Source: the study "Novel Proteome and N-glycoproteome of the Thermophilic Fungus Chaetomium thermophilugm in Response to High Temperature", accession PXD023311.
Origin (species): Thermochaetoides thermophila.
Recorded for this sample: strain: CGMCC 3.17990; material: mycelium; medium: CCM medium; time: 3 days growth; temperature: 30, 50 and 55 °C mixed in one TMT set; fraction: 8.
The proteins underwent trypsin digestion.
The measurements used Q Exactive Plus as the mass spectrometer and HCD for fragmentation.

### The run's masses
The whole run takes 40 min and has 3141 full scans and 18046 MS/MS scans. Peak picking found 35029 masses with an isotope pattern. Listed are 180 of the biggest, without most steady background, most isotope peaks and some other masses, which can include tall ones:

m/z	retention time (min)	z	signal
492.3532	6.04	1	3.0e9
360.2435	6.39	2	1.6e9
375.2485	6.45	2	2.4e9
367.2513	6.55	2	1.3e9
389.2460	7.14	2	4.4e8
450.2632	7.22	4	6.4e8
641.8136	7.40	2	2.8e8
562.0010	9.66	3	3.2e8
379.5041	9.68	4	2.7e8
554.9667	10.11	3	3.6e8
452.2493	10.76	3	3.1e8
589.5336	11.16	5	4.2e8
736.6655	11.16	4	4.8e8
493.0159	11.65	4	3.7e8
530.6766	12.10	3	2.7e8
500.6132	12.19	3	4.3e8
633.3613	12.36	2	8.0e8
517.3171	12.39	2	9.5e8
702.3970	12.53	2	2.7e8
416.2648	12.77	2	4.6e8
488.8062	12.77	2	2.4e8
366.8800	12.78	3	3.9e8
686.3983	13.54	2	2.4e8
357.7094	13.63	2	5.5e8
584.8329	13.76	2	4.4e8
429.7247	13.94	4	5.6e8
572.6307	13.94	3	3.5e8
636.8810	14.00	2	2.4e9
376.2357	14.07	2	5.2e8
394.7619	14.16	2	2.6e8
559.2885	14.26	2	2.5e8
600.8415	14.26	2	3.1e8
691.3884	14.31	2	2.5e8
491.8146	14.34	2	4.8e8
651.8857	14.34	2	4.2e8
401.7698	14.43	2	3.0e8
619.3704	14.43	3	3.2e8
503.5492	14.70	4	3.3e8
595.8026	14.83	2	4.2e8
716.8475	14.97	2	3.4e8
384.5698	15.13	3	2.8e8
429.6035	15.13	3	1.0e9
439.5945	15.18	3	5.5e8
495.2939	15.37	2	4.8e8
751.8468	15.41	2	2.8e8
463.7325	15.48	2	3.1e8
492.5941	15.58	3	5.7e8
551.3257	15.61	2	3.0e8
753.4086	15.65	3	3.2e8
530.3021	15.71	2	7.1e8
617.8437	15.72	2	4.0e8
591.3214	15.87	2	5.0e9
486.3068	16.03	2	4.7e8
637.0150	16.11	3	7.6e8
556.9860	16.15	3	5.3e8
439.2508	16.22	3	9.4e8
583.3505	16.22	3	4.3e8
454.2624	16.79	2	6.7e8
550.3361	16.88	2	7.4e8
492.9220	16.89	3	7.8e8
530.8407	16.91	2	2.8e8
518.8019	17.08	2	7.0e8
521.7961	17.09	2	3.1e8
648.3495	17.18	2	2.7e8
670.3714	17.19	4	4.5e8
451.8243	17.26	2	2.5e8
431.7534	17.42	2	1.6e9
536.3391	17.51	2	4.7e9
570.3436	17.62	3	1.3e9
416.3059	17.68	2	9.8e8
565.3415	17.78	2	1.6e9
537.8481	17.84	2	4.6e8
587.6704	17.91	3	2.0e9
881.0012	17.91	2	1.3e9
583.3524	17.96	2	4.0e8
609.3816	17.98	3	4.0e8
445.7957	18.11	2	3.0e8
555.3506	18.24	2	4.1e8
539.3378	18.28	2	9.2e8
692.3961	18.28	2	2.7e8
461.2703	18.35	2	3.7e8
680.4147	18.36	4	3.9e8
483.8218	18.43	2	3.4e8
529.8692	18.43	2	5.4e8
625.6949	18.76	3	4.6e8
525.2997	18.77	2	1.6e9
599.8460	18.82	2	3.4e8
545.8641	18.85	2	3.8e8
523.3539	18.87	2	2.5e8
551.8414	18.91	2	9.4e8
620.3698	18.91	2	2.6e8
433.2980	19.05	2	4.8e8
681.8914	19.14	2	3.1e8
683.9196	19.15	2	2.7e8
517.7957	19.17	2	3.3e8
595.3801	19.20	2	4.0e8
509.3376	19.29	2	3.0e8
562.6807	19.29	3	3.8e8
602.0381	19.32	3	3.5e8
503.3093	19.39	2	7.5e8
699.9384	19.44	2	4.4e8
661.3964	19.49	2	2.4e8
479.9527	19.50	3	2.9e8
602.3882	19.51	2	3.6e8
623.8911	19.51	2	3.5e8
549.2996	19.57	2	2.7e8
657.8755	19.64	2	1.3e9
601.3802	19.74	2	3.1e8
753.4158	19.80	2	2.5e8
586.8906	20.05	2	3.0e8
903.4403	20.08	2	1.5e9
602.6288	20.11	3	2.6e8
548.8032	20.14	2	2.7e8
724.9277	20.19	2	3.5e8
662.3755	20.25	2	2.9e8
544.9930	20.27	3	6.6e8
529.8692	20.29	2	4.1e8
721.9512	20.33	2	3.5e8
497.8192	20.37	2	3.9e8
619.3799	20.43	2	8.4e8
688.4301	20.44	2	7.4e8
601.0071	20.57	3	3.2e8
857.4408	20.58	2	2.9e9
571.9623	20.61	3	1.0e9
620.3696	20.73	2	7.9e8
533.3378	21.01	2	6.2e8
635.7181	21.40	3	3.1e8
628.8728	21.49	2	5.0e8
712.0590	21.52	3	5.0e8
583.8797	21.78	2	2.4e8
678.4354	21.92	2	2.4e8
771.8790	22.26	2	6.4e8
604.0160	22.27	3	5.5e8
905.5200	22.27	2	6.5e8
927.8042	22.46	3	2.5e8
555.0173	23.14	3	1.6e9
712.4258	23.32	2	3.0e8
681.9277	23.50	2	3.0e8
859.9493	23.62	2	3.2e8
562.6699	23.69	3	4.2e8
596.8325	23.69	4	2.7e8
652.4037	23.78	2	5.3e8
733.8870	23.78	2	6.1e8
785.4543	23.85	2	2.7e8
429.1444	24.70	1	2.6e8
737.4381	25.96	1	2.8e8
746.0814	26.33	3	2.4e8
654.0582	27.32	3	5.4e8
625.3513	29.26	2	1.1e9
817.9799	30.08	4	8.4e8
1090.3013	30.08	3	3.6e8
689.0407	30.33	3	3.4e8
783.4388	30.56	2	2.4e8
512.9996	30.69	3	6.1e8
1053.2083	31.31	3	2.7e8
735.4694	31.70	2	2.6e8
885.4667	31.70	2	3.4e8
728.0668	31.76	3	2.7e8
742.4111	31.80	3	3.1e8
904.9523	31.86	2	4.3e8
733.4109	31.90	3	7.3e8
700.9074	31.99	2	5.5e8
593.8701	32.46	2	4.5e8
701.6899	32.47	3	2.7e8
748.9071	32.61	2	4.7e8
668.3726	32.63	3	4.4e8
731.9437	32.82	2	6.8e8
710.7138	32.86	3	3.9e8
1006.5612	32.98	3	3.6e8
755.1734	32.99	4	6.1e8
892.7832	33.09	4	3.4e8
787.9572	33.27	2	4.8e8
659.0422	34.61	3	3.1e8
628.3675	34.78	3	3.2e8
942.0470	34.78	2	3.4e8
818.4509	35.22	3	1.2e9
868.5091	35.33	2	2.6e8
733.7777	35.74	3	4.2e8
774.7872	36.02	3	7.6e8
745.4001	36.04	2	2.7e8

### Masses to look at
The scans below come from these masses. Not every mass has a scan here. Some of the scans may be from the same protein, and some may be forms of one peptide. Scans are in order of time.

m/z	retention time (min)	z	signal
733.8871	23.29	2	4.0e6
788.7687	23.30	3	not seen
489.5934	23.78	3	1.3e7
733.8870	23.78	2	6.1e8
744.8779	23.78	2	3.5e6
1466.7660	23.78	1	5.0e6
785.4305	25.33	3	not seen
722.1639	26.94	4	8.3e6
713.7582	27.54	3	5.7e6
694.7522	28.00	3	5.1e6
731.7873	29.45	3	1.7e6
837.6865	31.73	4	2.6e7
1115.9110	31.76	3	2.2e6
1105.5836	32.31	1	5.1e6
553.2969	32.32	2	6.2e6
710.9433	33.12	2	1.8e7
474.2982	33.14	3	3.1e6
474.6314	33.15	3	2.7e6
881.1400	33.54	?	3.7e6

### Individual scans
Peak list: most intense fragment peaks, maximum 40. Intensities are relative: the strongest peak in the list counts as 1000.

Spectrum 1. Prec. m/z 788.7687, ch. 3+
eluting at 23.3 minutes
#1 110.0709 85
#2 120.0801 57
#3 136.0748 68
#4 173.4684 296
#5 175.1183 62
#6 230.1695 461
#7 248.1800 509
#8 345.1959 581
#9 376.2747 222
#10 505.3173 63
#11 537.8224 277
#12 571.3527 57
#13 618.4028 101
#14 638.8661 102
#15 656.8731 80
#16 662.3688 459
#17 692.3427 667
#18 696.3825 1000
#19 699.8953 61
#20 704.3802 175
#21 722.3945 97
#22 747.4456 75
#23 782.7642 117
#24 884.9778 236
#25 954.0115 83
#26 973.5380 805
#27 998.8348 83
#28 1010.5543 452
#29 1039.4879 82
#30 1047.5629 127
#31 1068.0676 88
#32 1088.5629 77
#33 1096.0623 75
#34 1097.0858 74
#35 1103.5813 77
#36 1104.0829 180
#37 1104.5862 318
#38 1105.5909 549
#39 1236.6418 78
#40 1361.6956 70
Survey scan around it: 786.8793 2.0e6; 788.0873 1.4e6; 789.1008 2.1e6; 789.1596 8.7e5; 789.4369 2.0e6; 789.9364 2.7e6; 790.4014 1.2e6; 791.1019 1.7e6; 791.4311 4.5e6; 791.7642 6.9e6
Marked peaks: 376.2747 (y1 +K[+229.1629]) | 505.3173 (y2 +E) | 618.4028 (y3 +L) | 747.4456 (y4 +E) | 973.5380 (y6 +PE) | 1088.5629 (y7 +D) | 954.0115 (y12++) | 1010.5543 (y13++ +L) | 345.1959 (b1 +[+229.1629]-N[+0.9840]) | 638.8661 (b7++) | 696.3825 (b8++ +D) | 782.7642 (prec-H2O+++) | 230.1695 (cleaved tag)
Proposed peptide: [+229.1629]-N[+0.9840]LSC[+57.0215]TIK[+229.1629]DPEELEK[+229.1629]
Posterior probability: 99%
From: Xaa-Pro aminopeptidase (CTHT_0021370, G0S3I4, Chaetomium thermophilum)

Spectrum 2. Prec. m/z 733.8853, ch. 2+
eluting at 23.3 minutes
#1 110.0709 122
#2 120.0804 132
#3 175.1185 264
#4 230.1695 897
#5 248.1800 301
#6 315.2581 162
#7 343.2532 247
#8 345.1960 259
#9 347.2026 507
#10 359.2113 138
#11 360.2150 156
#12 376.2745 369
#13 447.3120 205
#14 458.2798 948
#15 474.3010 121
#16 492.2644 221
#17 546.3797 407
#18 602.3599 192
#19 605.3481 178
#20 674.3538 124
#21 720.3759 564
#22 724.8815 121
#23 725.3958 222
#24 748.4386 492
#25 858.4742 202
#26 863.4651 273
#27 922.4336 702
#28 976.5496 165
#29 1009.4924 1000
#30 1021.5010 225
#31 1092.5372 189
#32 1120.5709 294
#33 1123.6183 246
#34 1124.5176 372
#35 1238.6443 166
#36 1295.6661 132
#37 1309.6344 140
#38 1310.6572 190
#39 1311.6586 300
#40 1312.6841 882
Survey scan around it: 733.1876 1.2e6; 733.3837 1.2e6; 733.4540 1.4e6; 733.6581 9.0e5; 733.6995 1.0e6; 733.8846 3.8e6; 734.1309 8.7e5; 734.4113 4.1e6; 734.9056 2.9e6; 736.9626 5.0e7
Marked peaks: 175.1185 (y1 +R) | 347.2026 (y3 +TA) | 1009.4924 (y9) | 1124.5176 (y10 +D) | 343.2532 (b1 +[+229.1629]-I) | 458.2798 (b2 +D) | 674.3538 (b4 +SE) | 858.4742 (b6 +LA) | 1120.5709 (b8 +FD) | 315.2581 (a1) | 724.8815 (prec-H2O++) | 120.0804 (Imm-F) | 230.1695 (cleaved tag)
Proposed peptide: [+229.1629]-IDSELAFDTAR
Posterior probability: 99%
From: 2-methylcitrate dehydratase-like protein (CTHT_0013170, G0S1D1, Chaetomium thermophilum)
Probably co-isolated: [+229.1629]-DFLDSDVAK[+229.1629], 2+, precursor 734.41. Ions: 376.2745 (y1) | 447.3120 (y2) | 492.2644 (b2) | 546.3797 (y3) | 605.3481 (b3) | 720.3759 (b4) | 748.4386 (y5) | 863.4651 (y6) | 922.4336 (b6) | 976.5496 (y7) | 1021.5010 (b7) | 1092.5372 (b8) | 1123.6183 (y8)

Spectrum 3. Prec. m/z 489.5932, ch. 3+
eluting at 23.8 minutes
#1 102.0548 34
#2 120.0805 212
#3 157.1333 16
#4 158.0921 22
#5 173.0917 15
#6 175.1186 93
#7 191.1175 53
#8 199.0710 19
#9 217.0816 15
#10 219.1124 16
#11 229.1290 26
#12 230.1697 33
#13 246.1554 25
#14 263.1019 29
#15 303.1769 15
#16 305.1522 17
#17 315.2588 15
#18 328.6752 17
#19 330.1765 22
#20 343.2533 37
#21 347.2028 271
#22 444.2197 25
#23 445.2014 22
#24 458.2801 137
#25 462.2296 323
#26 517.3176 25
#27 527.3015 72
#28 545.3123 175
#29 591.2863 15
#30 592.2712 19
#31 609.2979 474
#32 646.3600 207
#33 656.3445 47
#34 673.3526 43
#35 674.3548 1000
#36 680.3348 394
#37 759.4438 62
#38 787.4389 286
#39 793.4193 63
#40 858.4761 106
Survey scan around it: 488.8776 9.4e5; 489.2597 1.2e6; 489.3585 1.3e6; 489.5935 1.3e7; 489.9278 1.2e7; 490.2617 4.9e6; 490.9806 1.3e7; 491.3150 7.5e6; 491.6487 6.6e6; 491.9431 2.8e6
The same neutral mass as scan 2, at another charge and at about the same time. The peaks in common include that scan's b1, b2, b4, b6, y1 and y3.
Marked peaks: 175.1186 (y1 +R) | 246.1554 (y2 +A) | 347.2028 (y3 +T) | 462.2296 (y4 +D) | 609.2979 (y5 +F) | 305.1522 (y5++) | 680.3348 (y6 +A) | 793.4193 (y7 +L) | 343.2533 (b1 +[+229.1629]-I) | 458.2801 (b2 +D) | 545.3123 (b3 +S) | 674.3548 (b4 +E) | 787.4389 (b5 +L) | 858.4761 (b6 +A) | 158.0921 (y1-NH3) | 229.1290 (y2-NH3) | 330.1765 (y3-NH3) | 444.2197 (y4-H2O) | 445.2014 (y4-NH3) | 591.2863 (y5-H2O) | 592.2712 (y5-NH3) | 527.3015 (b3-H2O) | 656.3445 (b4-H2O) | 315.2588 (a1) | 517.3176 (a3) | 646.3600 (a4) | 759.4438 (a5) | 173.0917 (int TA) | 191.1175 (int AF-CO) | 199.0710 (int SE-H2O) | 217.0816 (int SE) | 219.1124 (int AF) | 263.1019 (int FD) | 102.0548 (Imm-E) | 120.0805 (Imm-F) | 230.1697 (cleaved tag)
Proposed peptide: [+229.1629]-IDSELAFDTAR
Posterior probability: 99%
From: 2-methylcitrate dehydratase-like protein (CTHT_0013170, G0S1D1, Chaetomium thermophilum)

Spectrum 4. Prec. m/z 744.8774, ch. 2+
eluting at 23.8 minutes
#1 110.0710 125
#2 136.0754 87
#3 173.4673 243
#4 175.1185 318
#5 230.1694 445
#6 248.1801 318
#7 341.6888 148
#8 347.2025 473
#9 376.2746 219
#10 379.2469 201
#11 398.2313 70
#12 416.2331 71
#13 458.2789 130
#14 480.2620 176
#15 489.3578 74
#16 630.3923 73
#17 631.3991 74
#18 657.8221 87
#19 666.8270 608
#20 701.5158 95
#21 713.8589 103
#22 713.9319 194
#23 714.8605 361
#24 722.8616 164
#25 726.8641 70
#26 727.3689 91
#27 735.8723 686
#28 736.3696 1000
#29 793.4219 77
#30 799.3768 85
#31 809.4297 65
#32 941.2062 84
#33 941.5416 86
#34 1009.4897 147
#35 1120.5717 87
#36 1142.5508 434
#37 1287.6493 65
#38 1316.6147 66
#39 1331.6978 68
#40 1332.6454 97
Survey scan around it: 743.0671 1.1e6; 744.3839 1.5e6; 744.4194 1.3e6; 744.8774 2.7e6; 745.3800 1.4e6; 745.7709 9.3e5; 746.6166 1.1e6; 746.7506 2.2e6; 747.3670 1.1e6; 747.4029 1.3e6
Compared with scan 3, this peptide measures about 21.98 Da heavier. Recurring here: that scan's y1, y3 and y7. Moved by the same mass: that scan's b2 to 480.2620.
Marked peaks: 175.1185 (y1 +R) | 347.2025 (y3 +TA) | 793.4219 (y7) | 1009.4897 (y9 +SE) | 480.2620 (b2 +[+229.1629]-ID[+21.9819]) | 1142.5508 (b8) | 735.8723 (prec-H2O++) | 736.3696 (prec-NH3++) | 230.1694 (cleaved tag)
Proposed peptide: [+229.1629]-IDSELAFDTAR with a sodium ion in place of a proton (+21.982 Da); the site is not settled
Posterior probability: 90%
From: 2-methylcitrate dehydratase-like protein (CTHT_0013170, G0S1D1, Chaetomium thermophilum)

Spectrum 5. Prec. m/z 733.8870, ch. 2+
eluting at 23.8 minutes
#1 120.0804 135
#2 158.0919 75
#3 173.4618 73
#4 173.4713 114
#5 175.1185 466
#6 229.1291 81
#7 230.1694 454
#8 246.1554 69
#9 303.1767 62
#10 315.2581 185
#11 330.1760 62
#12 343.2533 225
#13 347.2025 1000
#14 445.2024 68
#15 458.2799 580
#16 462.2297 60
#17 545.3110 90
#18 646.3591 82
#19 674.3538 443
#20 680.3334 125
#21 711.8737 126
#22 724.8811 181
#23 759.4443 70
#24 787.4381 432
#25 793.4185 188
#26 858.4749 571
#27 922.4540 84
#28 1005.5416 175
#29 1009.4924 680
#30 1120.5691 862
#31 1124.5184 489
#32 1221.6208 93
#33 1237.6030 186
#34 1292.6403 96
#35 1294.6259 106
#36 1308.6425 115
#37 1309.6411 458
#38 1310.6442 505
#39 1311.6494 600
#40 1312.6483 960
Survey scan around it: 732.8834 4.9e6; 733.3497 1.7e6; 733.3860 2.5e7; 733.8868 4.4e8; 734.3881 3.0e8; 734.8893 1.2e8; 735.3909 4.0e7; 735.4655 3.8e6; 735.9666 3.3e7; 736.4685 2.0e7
Same neutral mass as scan 3, in a different charge state and at about the same time. Recurring here: that scan's b5, b6, y1, y2, y3, y4, y6 and y7.
Marked peaks: 175.1185 (y1 +R) | 246.1554 (y2 +A) | 347.2025 (y3 +T) | 462.2297 (y4 +D) | 680.3334 (y6 +AF) | 793.4185 (y7 +L) | 922.4540 (y8 +E) | 1009.4924 (y9 +S) | 1124.5184 (y10 +D) | 343.2533 (b1 +[+229.1629]-I) | 458.2799 (b2 +D) | 545.3110 (b3 +S) | 674.3538 (b4 +E) | 787.4381 (b5 +L) | 858.4749 (b6 +A) | 1005.5416 (b7 +F) | 1120.5691 (b8 +D) | 1221.6208 (b9 +T) | 158.0919 (y1-NH3) | 229.1291 (y2-NH3) | 330.1760 (y3-NH3) | 445.2024 (y4-NH3) | 315.2581 (a1) | 646.3591 (a4) | 759.4443 (a5) | 724.8811 (prec-H2O++) | 120.0804 (Imm-F) | 230.1694 (cleaved tag)
Proposed peptide: [+229.1629]-IDSELAFDTAR
Posterior probability: 99%
From: 2-methylcitrate dehydratase-like protein (CTHT_0013170, G0S1D1, Chaetomium thermophilum)

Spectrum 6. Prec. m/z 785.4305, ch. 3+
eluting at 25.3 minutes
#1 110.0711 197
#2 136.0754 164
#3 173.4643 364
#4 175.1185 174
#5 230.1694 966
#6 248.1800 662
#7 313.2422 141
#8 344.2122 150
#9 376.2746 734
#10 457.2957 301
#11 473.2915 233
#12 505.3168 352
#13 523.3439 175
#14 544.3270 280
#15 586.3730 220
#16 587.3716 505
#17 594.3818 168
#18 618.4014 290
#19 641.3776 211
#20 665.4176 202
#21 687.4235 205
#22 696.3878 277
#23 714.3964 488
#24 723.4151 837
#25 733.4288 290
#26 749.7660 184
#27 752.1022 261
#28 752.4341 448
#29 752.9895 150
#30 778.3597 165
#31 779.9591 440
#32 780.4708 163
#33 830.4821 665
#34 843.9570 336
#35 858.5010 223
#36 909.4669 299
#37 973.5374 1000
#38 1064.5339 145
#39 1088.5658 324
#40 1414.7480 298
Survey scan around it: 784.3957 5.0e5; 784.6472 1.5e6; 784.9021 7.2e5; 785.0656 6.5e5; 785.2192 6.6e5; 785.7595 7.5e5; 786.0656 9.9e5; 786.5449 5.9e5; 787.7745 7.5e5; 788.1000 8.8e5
Against scan 1, the neutral mass is about 10.01 Da lighter. The peaks in common include scan 1's y1, y2, y3, y6 and y7.
Marked peaks: 376.2746 (y1 +K[+229.1629]) | 505.3168 (y2 +E) | 618.4014 (y3 +L) | 973.5374 (y6 +PEE) | 1088.5658 (y7 +D) | 723.4151 (y8++ +K[+229.1629]) | 779.9591 (y9++ +I) | 830.4821 (y10++ +T) | 344.2122 (b1 +[+229.1629]-N) | 457.2957 (b2 +L) | 544.3270 (b3 +S) | 778.3597 (b5-H2O) | 473.2915 (int K[+229.1629]D) | 586.3730 (int IK[+229.1629]D) | 687.4235 (int TIK[+229.1629]D) | 230.1694 (cleaved tag)
Proposed peptide: [+229.1629]-NLSC[+47.9847]TIK[+229.1629]DPEELEK[+229.1629]
Posterior probability: 90%
From: Xaa-Pro aminopeptidase (CTHT_0021370, G0S3I4, Chaetomium thermophilum)

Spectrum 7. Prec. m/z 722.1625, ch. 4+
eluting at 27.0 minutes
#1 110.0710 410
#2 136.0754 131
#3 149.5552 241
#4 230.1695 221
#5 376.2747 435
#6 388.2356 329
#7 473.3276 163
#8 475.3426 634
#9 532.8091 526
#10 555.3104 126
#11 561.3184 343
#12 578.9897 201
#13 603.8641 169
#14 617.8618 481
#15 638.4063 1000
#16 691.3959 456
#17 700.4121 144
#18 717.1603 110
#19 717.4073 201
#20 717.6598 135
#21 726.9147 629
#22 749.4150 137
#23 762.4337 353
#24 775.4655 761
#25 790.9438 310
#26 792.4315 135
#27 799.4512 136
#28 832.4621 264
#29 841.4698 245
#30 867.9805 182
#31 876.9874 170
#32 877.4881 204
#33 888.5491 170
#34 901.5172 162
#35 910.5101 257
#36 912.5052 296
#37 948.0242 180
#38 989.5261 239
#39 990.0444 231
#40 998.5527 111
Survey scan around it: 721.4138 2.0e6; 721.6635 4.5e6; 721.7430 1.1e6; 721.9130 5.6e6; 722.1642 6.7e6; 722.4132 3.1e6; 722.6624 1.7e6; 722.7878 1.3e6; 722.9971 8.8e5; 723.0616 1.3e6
Marked peaks: 376.2747 (y1 +K[+229.1629]) | 475.3426 (y2 +V) | 638.4063 (y3 +Y) | 775.4655 (y4 +H) | 388.2356 (y4++) | 888.5491 (y5 +L) | 910.5101 (y16++) | 532.8091 (b5++) | 561.3184 (b6++ +G) | 617.8618 (b7++ +I) | 691.3959 (b8++ +F) | 726.9147 (b9++ +A) | 762.4337 (b10++ +A) | 790.9438 (b11++ +G) | 841.4698 (b12++ +T) | 876.9874 (b13++ +A) | 912.5052 (b14++ +A) | 948.0242 (b15++ +A) | 998.5527 (b16++ +T) | 749.4150 (b18+++ +LH) | 901.5172 (y16-H2O++) | 832.4621 (b12-H2O++) | 867.9805 (b13-H2O++) | 717.1603 (prec-H2O++++) | 717.4073 (prec-NH3++++) | 110.0710 (Imm-H) | 136.0754 (Imm-Y) | 230.1695 (cleaved tag) | 717.6598 (prec-NH3++++ iso1) | 877.4881 (b13++ iso1)
Proposed peptide: [+229.1629]-K[+229.1629]QAYDGIFAAGTAAATLHYVK[+229.1629] with an M+2 precursor
Posterior probability: 99%
From: Xaa-Pro aminopeptidase (CTHT_0021370, G0S3I4, Chaetomium thermophilum)

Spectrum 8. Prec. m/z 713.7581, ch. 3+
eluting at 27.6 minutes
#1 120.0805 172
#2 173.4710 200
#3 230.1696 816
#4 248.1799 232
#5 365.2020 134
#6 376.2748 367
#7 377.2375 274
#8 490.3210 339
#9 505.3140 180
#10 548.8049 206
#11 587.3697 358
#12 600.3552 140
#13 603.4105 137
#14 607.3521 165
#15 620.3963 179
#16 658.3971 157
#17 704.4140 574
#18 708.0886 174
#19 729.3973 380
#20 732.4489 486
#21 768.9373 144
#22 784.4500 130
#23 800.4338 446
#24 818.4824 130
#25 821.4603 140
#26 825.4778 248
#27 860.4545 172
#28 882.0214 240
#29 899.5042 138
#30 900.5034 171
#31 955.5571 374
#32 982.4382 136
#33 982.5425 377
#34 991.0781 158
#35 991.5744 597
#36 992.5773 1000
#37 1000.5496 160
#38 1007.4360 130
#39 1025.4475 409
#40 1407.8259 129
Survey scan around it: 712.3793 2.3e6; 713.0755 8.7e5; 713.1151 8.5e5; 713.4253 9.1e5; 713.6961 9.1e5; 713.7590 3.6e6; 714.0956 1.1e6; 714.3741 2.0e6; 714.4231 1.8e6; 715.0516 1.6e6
Marked peaks: 376.2748 (y1 +K[+229.1629]) | 505.3140 (y2 +E) | 1407.8259 (y7) | 704.4140 (y7++) | 768.9373 (y8++ +E) | 825.4778 (y9++ +I) | 882.0214 (y10++ +I) | 377.2375 (b1 +[+229.1629]-F) | 490.3210 (b2 +I) | 603.4105 (b3 +I) | 732.4489 (b4 +E) | 708.0886 (prec-NH3+++) | 120.0805 (Imm-F) | 230.1696 (cleaved tag)
Proposed peptide: [+229.1629]-FIIEPYLK[+229.1629]D[+57.0215]EK[+229.1629]
Posterior probability: 70%
From: Xaa-Pro aminopeptidase (CTHT_0021370, G0S3I4, Chaetomium thermophilum), if the peptide is right

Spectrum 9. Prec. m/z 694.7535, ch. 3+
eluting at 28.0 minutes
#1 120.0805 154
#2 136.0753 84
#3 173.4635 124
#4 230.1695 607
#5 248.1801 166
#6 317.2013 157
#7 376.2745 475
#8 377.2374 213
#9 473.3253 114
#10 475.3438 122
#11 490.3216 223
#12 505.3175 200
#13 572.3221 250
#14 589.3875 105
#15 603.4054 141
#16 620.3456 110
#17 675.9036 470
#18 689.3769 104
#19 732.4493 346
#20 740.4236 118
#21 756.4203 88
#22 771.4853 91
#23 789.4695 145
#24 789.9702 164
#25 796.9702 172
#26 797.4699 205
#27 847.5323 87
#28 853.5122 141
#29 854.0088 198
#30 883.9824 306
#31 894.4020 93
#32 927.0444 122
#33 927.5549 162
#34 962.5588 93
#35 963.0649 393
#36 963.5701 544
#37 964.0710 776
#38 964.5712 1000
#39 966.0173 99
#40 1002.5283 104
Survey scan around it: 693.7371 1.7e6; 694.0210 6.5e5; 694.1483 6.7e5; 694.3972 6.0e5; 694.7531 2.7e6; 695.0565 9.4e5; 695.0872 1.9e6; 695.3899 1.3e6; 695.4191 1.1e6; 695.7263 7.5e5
Marked peaks: 376.2745 (y1 +K[+229.1629]) | 505.3175 (y2 +E) | 620.3456 (y3 +D) | 675.9036 (y7++) | 740.4236 (y8++ +E) | 796.9702 (y9++ +I) | 853.5122 (y10++ +I) | 377.2374 (b1 +[+229.1629]-F) | 490.3216 (b2 +I) | 603.4054 (b3 +I) | 732.4493 (b4 +E) | 789.4695 (b9++) | 120.0805 (Imm-F) | 136.0753 (Imm-Y) | 230.1695 (cleaved tag) | 789.9702 (b9++ iso1) | 797.4699 (y9++ iso1) | 854.0088 (y10++ iso1)
Proposed peptide: [+229.1629]-FIIEPYLK[+229.1629]DEK[+229.1629]
Posterior probability: 99%
From: Xaa-Pro aminopeptidase (CTHT_0021370, G0S3I4, Chaetomium thermophilum)

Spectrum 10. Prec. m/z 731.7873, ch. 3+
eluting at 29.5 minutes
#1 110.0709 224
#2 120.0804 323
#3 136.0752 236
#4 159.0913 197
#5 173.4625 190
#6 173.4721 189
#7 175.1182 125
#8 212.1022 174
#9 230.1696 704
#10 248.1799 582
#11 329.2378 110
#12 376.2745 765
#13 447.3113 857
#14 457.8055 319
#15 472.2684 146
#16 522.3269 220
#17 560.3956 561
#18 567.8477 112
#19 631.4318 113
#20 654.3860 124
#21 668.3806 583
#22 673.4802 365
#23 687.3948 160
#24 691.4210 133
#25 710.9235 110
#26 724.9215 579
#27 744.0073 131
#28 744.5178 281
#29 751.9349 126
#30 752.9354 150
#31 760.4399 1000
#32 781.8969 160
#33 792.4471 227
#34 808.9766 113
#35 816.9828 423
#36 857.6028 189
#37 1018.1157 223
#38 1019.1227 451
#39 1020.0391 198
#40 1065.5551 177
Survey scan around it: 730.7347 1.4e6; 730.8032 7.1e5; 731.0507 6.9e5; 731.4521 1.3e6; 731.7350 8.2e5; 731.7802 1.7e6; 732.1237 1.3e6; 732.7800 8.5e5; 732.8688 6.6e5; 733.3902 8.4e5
Marked peaks: 376.2745 (y1 +K[+229.1629]) | 447.3113 (y2 +A) | 560.3956 (y3 +I) | 673.4802 (y4 +L) | 744.5178 (y5 +A) | 857.6028 (y6 +L) | 329.2378 (b1 +[+229.1629]-V) | 457.8055 (b4++ +IK[+229.1629]D) | 522.3269 (b5++ +E) | 668.3806 (b7++ +YE) | 724.9215 (b8++ +L) | 760.4399 (b9++ +A) | 816.9828 (b10++ +L) | 136.0752 (Imm-Y) | 230.1696 (cleaved tag)
Proposed peptide: [+229.1629]-VIK[+229.1629]DEYELALIAK[+229.1629] with an M+1 precursor
Posterior probability: 99%
From: Xaa-Pro aminopeptidase (CTHT_0021370, G0S3I4, Chaetomium thermophilum)

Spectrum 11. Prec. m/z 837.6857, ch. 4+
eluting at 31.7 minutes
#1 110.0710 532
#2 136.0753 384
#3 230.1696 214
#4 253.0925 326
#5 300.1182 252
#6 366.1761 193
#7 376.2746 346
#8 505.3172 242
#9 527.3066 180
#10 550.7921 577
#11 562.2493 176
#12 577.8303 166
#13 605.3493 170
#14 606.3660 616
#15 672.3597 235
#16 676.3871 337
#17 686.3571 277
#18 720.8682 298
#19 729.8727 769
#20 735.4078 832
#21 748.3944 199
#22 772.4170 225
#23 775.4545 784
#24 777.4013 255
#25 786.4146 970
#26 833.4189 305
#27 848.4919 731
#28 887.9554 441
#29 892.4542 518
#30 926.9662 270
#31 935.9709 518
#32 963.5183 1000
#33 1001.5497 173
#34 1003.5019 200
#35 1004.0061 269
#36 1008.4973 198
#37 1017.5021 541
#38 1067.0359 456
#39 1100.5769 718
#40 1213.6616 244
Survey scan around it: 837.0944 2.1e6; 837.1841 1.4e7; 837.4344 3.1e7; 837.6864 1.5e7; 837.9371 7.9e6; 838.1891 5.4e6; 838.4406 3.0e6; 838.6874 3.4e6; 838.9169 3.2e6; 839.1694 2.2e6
Marked peaks: 376.2746 (y1 +K[+229.1629]) | 505.3172 (y2 +E) | 606.3660 (y3 +T) | 735.4078 (y4 +E) | 848.4919 (y5 +I) | 963.5183 (y6 +D) | 1100.5769 (y7 +H) | 550.7921 (y7++) | 1213.6616 (y8 +I) | 887.9554 (y13++) | 527.3066 (b6++) | 577.8303 (b7++ +T) | 686.3571 (b9++ +GC[+57.0215]) | 729.8727 (b10++ +S) | 786.4146 (b11++ +L) | 892.4542 (b13++ +PD) | 935.9709 (b14++ +S) | 1017.5021 (b15++ +Y) | 1067.0359 (b16++ +V) | 833.4189 (b19+++ +IHD) | 720.8682 (b10-H2O++) | 926.9662 (b14-H2O++) | 1008.4973 (b15-H2O++) | 253.0925 (int HD) | 300.1182 (int PDS) | 366.1761 (int IHD) | 562.2493 (int PDSYV) | 110.0710 (Imm-H) | 136.0753 (Imm-Y) | 230.1696 (cleaved tag)
Proposed peptide: [+229.1629]-RPFFYLTGC[+57.0215]SLPDSYVIHDIETEK[+229.1629] with an M+2 precursor
Posterior probability: 99%
From: Xaa-Pro aminopeptidase (CTHT_0021370, G0S3I4, Chaetomium thermophilum)

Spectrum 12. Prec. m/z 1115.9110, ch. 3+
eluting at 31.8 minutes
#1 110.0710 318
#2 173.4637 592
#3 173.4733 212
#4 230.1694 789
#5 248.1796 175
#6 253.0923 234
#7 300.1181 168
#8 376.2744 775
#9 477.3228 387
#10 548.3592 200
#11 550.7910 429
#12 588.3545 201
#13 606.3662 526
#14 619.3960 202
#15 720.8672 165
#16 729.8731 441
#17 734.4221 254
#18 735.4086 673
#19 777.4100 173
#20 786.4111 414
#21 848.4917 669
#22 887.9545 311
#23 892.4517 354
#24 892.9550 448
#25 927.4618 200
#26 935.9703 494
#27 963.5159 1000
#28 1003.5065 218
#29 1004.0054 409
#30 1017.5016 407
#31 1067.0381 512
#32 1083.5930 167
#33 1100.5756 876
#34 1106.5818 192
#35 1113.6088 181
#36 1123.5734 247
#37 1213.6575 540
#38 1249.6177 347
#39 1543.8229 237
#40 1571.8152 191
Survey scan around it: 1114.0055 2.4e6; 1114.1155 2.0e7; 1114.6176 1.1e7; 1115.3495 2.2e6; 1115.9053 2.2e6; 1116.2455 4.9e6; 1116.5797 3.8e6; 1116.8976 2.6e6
Marked peaks: 376.2744 (y1 +K[+229.1629]) | 606.3662 (y3 +TE) | 735.4086 (y4 +E) | 848.4917 (y5 +I) | 963.5159 (y6 +D) | 1100.5756 (y7 +H) | 550.7910 (y7++) | 1213.6575 (y8 +I) | 887.9545 (y13++) | 729.8731 (b10++) | 1571.8152 (b11 +L) | 786.4111 (b11++) | 892.4517 (b13++ +PD) | 935.9703 (b14++ +S) | 1017.5016 (b15++ +Y) | 1067.0381 (b16++ +V) | 1123.5734 (b17++ +I) | 1249.6177 (b19++ +HD) | 588.3545 (y3-H2O) | 720.8672 (b10-H2O++) | 777.4100 (b11-H2O++) | 927.4618 (b14-NH3++) | 1543.8229 (a11) | 253.0923 (int HD) | 300.1181 (int PDS) | 110.0710 (Imm-H) | 230.1694 (cleaved tag) | 892.9550 (b13++ iso1)
Proposed peptide: [+229.1629]-RPFFYLTGC[+57.0215]SLPDSYVIHDIETEK[+229.1629]
Posterior probability: 98%
From: Xaa-Pro aminopeptidase (CTHT_0021370, G0S3I4, Chaetomium thermophilum)

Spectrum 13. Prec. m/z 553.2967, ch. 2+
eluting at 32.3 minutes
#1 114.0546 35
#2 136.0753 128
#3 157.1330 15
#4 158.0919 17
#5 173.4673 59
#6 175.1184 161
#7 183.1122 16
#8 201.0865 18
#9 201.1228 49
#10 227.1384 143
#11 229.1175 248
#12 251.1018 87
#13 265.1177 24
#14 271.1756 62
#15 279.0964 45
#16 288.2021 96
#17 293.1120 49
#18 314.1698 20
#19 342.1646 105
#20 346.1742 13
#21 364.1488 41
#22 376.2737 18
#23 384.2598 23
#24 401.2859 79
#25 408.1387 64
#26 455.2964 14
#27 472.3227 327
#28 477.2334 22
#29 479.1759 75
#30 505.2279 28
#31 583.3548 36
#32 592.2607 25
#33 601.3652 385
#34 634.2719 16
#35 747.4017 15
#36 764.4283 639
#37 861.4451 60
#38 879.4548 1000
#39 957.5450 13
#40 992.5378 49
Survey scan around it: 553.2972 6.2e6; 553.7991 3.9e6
Marked peaks: 175.1184 (y1 +R) | 288.2021 (y2 +L) | 401.2859 (y3 +I) | 472.3227 (y4 +A) | 601.3652 (y5 +E) | 764.4283 (y6 +Y) | 879.4548 (y7 +D) | 992.5378 (y8 +I) | 114.0546 (b1 +[+42.0106]-A) | 227.1384 (b2 +I) | 342.1646 (b3 +D) | 505.2279 (b4 +Y) | 634.2719 (b5 +E) | 158.0919 (y1-NH3) | 271.1756 (y2-NH3) | 384.2598 (y3-NH3) | 455.2964 (y4-NH3) | 583.3548 (y5-H2O) | 747.4017 (y6-NH3) | 861.4451 (y7-H2O) | 314.1698 (a3) | 477.2334 (a4) | 201.0865 (int EA) | 201.1228 (int ID-CO) | 229.1175 (int ID) | 251.1018 (int DY-CO) | 265.1177 (int YE-CO) | 279.0964 (int DY) | 293.1120 (int YE) | 364.1488 (int YEA) | 408.1387 (int DYE) | 479.1759 (int DYEA) | 136.0753 (Imm-Y)
Proposed peptide: [+42.0106]-AIDYEAILR
Posterior probability: 99%
From: Xaa-Pro aminopeptidase (CTHT_0021370, G0S3I4, Chaetomium thermophilum)

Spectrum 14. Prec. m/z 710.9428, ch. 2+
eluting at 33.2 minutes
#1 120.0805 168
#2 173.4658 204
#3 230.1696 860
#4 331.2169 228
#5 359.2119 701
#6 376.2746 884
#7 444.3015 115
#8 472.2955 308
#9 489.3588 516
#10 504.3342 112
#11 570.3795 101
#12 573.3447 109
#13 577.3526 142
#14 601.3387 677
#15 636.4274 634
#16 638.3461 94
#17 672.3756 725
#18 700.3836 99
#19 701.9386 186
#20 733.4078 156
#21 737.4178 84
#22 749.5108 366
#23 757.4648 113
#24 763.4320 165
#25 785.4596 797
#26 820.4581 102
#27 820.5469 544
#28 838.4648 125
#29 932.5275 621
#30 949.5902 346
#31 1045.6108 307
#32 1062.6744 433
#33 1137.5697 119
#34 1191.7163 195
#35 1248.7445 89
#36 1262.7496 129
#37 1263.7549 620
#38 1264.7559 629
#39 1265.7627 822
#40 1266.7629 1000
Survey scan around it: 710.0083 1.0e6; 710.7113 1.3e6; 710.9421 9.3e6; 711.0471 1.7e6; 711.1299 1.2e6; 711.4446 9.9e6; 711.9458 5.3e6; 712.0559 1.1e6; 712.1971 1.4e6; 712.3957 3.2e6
Marked peaks: 376.2746 (y1 +K[+229.1629]) | 489.3588 (y2 +L) | 636.4274 (y3 +F) | 749.5108 (y4 +L) | 820.5469 (y5 +A) | 949.5902 (y6 +E) | 1062.6744 (y7 +L) | 359.2119 (b1 +[+229.1629]-E) | 472.2955 (b2 +L) | 601.3387 (b3 +E) | 672.3756 (b4 +A) | 785.4596 (b5 +L) | 932.5275 (b6 +F) | 1045.6108 (b7 +L) | 331.2169 (a1) | 444.3015 (a2) | 573.3447 (a3) | 757.4648 (a5) | 701.9386 (prec-H2O++) | 120.0805 (Imm-F) | 230.1696 (cleaved tag)
Proposed peptide: [+229.1629]-ELEALFLK[+229.1629]
Posterior probability: 99%
From: Xaa-Pro aminopeptidase (CTHT_0021370, G0S3I4, Chaetomium thermophilum)
Probably co-isolated: [+229.1629]-GFGFVTLASEEMQQK[+229.1629], 3+, precursor 710.71. Ions: 504.3342 (y2) | 638.3461 (b4) | 737.4178 (b5) | 763.4320 (y4) | 838.4648 (b6)

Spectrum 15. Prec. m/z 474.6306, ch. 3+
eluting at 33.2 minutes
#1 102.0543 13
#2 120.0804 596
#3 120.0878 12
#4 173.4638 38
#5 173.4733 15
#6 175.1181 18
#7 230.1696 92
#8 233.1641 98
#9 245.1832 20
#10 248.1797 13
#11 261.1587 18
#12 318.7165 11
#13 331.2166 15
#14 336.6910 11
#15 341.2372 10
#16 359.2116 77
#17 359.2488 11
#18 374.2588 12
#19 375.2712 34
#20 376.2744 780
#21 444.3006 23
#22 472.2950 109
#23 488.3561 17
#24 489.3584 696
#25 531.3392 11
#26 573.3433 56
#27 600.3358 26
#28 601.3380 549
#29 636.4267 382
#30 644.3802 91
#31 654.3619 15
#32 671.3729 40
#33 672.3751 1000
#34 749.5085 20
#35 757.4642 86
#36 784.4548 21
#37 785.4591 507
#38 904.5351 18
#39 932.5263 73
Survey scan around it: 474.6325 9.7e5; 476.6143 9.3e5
Marked peaks: 376.2744 (y1 +K[+229.1629]) | 489.3584 (y2 +L) | 245.1832 (y2++) | 636.4267 (y3 +F) | 318.7165 (y3++) | 749.5085 (y4 +L) | 359.2116 (b1 +[+229.1629]-E) | 472.2950 (b2 +L) | 601.3380 (b3 +E) | 672.3751 (b4 +A) | 785.4591 (b5 +L) | 932.5263 (b6 +F) | 359.2488 (y1-NH3) | 654.3619 (b4-H2O) | 331.2166 (a1) | 444.3006 (a2) | 573.3433 (a3) | 644.3802 (a4) | 757.4642 (a5) | 904.5351 (a6) | 233.1641 (int LF-CO) | 261.1587 (int LF) | 102.0543 (Imm-E) | 120.0804 (Imm-F) | 230.1696 (cleaved tag)
Proposed peptide: [+229.1629]-ELEALFLK[+229.1629] with an M+1 precursor
Posterior probability: 99%
From: Xaa-Pro aminopeptidase (CTHT_0021370, G0S3I4, Chaetomium thermophilum)

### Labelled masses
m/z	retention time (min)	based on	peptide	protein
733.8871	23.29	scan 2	[+229.1629]-IDSELAFDTAR	2-methylcitrate dehydratase-like protein (G0S1D1)
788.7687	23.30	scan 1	[+229.1629]-N[+0.9840]LSC[+57.0215]TIK[+229.1629]DPEELEK[+229.1629]	Xaa-Pro aminopeptidase (G0S3I4)
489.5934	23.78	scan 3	[+229.1629]-IDSELAFDTAR	2-methylcitrate dehydratase-like protein (G0S1D1)
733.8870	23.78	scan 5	[+229.1629]-IDSELAFDTAR	2-methylcitrate dehydratase-like protein (G0S1D1)
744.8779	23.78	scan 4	[+229.1629]-IDSELAFDTAR with a sodium ion in place of a proton (+21.982 Da) (unlocalised)	2-methylcitrate dehydratase-like protein (G0S1D1)
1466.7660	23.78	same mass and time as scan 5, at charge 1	[+229.1629]-IDSELAFDTAR	2-methylcitrate dehydratase-like protein (G0S1D1)
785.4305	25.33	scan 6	[+229.1629]-NLSC[+47.9847]TIK[+229.1629]DPEELEK[+229.1629]	Xaa-Pro aminopeptidase (G0S3I4)
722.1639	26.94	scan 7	[+229.1629]-K[+229.1629]QAYDGIFAAGTAAATLHYVK[+229.1629] with an M+2 precursor	Xaa-Pro aminopeptidase (G0S3I4)
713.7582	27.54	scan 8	[+229.1629]-FIIEPYLK[+229.1629]D[+57.0215]EK[+229.1629] (uncertain)	Xaa-Pro aminopeptidase (G0S3I4), if the peptide is right
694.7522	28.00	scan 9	[+229.1629]-FIIEPYLK[+229.1629]DEK[+229.1629]	Xaa-Pro aminopeptidase (G0S3I4)
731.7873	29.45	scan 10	[+229.1629]-VIK[+229.1629]DEYELALIAK[+229.1629] with an M+1 precursor	Xaa-Pro aminopeptidase (G0S3I4)
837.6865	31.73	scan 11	[+229.1629]-RPFFYLTGC[+57.0215]SLPDSYVIHDIETEK[+229.1629] with an M+2 precursor	Xaa-Pro aminopeptidase (G0S3I4)
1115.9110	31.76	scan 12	[+229.1629]-RPFFYLTGC[+57.0215]SLPDSYVIHDIETEK[+229.1629]	Xaa-Pro aminopeptidase (G0S3I4)
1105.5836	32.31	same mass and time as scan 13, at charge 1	[+42.0106]-AIDYEAILR	Xaa-Pro aminopeptidase (G0S3I4)
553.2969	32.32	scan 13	[+42.0106]-AIDYEAILR	Xaa-Pro aminopeptidase (G0S3I4)
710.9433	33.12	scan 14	[+229.1629]-ELEALFLK[+229.1629]	Xaa-Pro aminopeptidase (G0S3I4)
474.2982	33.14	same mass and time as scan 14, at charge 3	[+229.1629]-ELEALFLK[+229.1629]	Xaa-Pro aminopeptidase (G0S3I4)
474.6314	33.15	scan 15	[+229.1629]-ELEALFLK[+229.1629] with an M+1 precursor	Xaa-Pro aminopeptidase (G0S3I4)
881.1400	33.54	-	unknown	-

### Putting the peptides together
- Scans 1, 6, 7, 9, 10, 11, 12, 13, 14 and 15: 7 peptides of Xaa-Pro aminopeptidase (CTHT_0021370, G0S3I4, Chaetomium thermophilum). These scans cover residues 2-10, 60-83, 176-188, 212-219, 228-248, 404-414 and 448-461 of its 466 residues. Scan 8 may belong here too.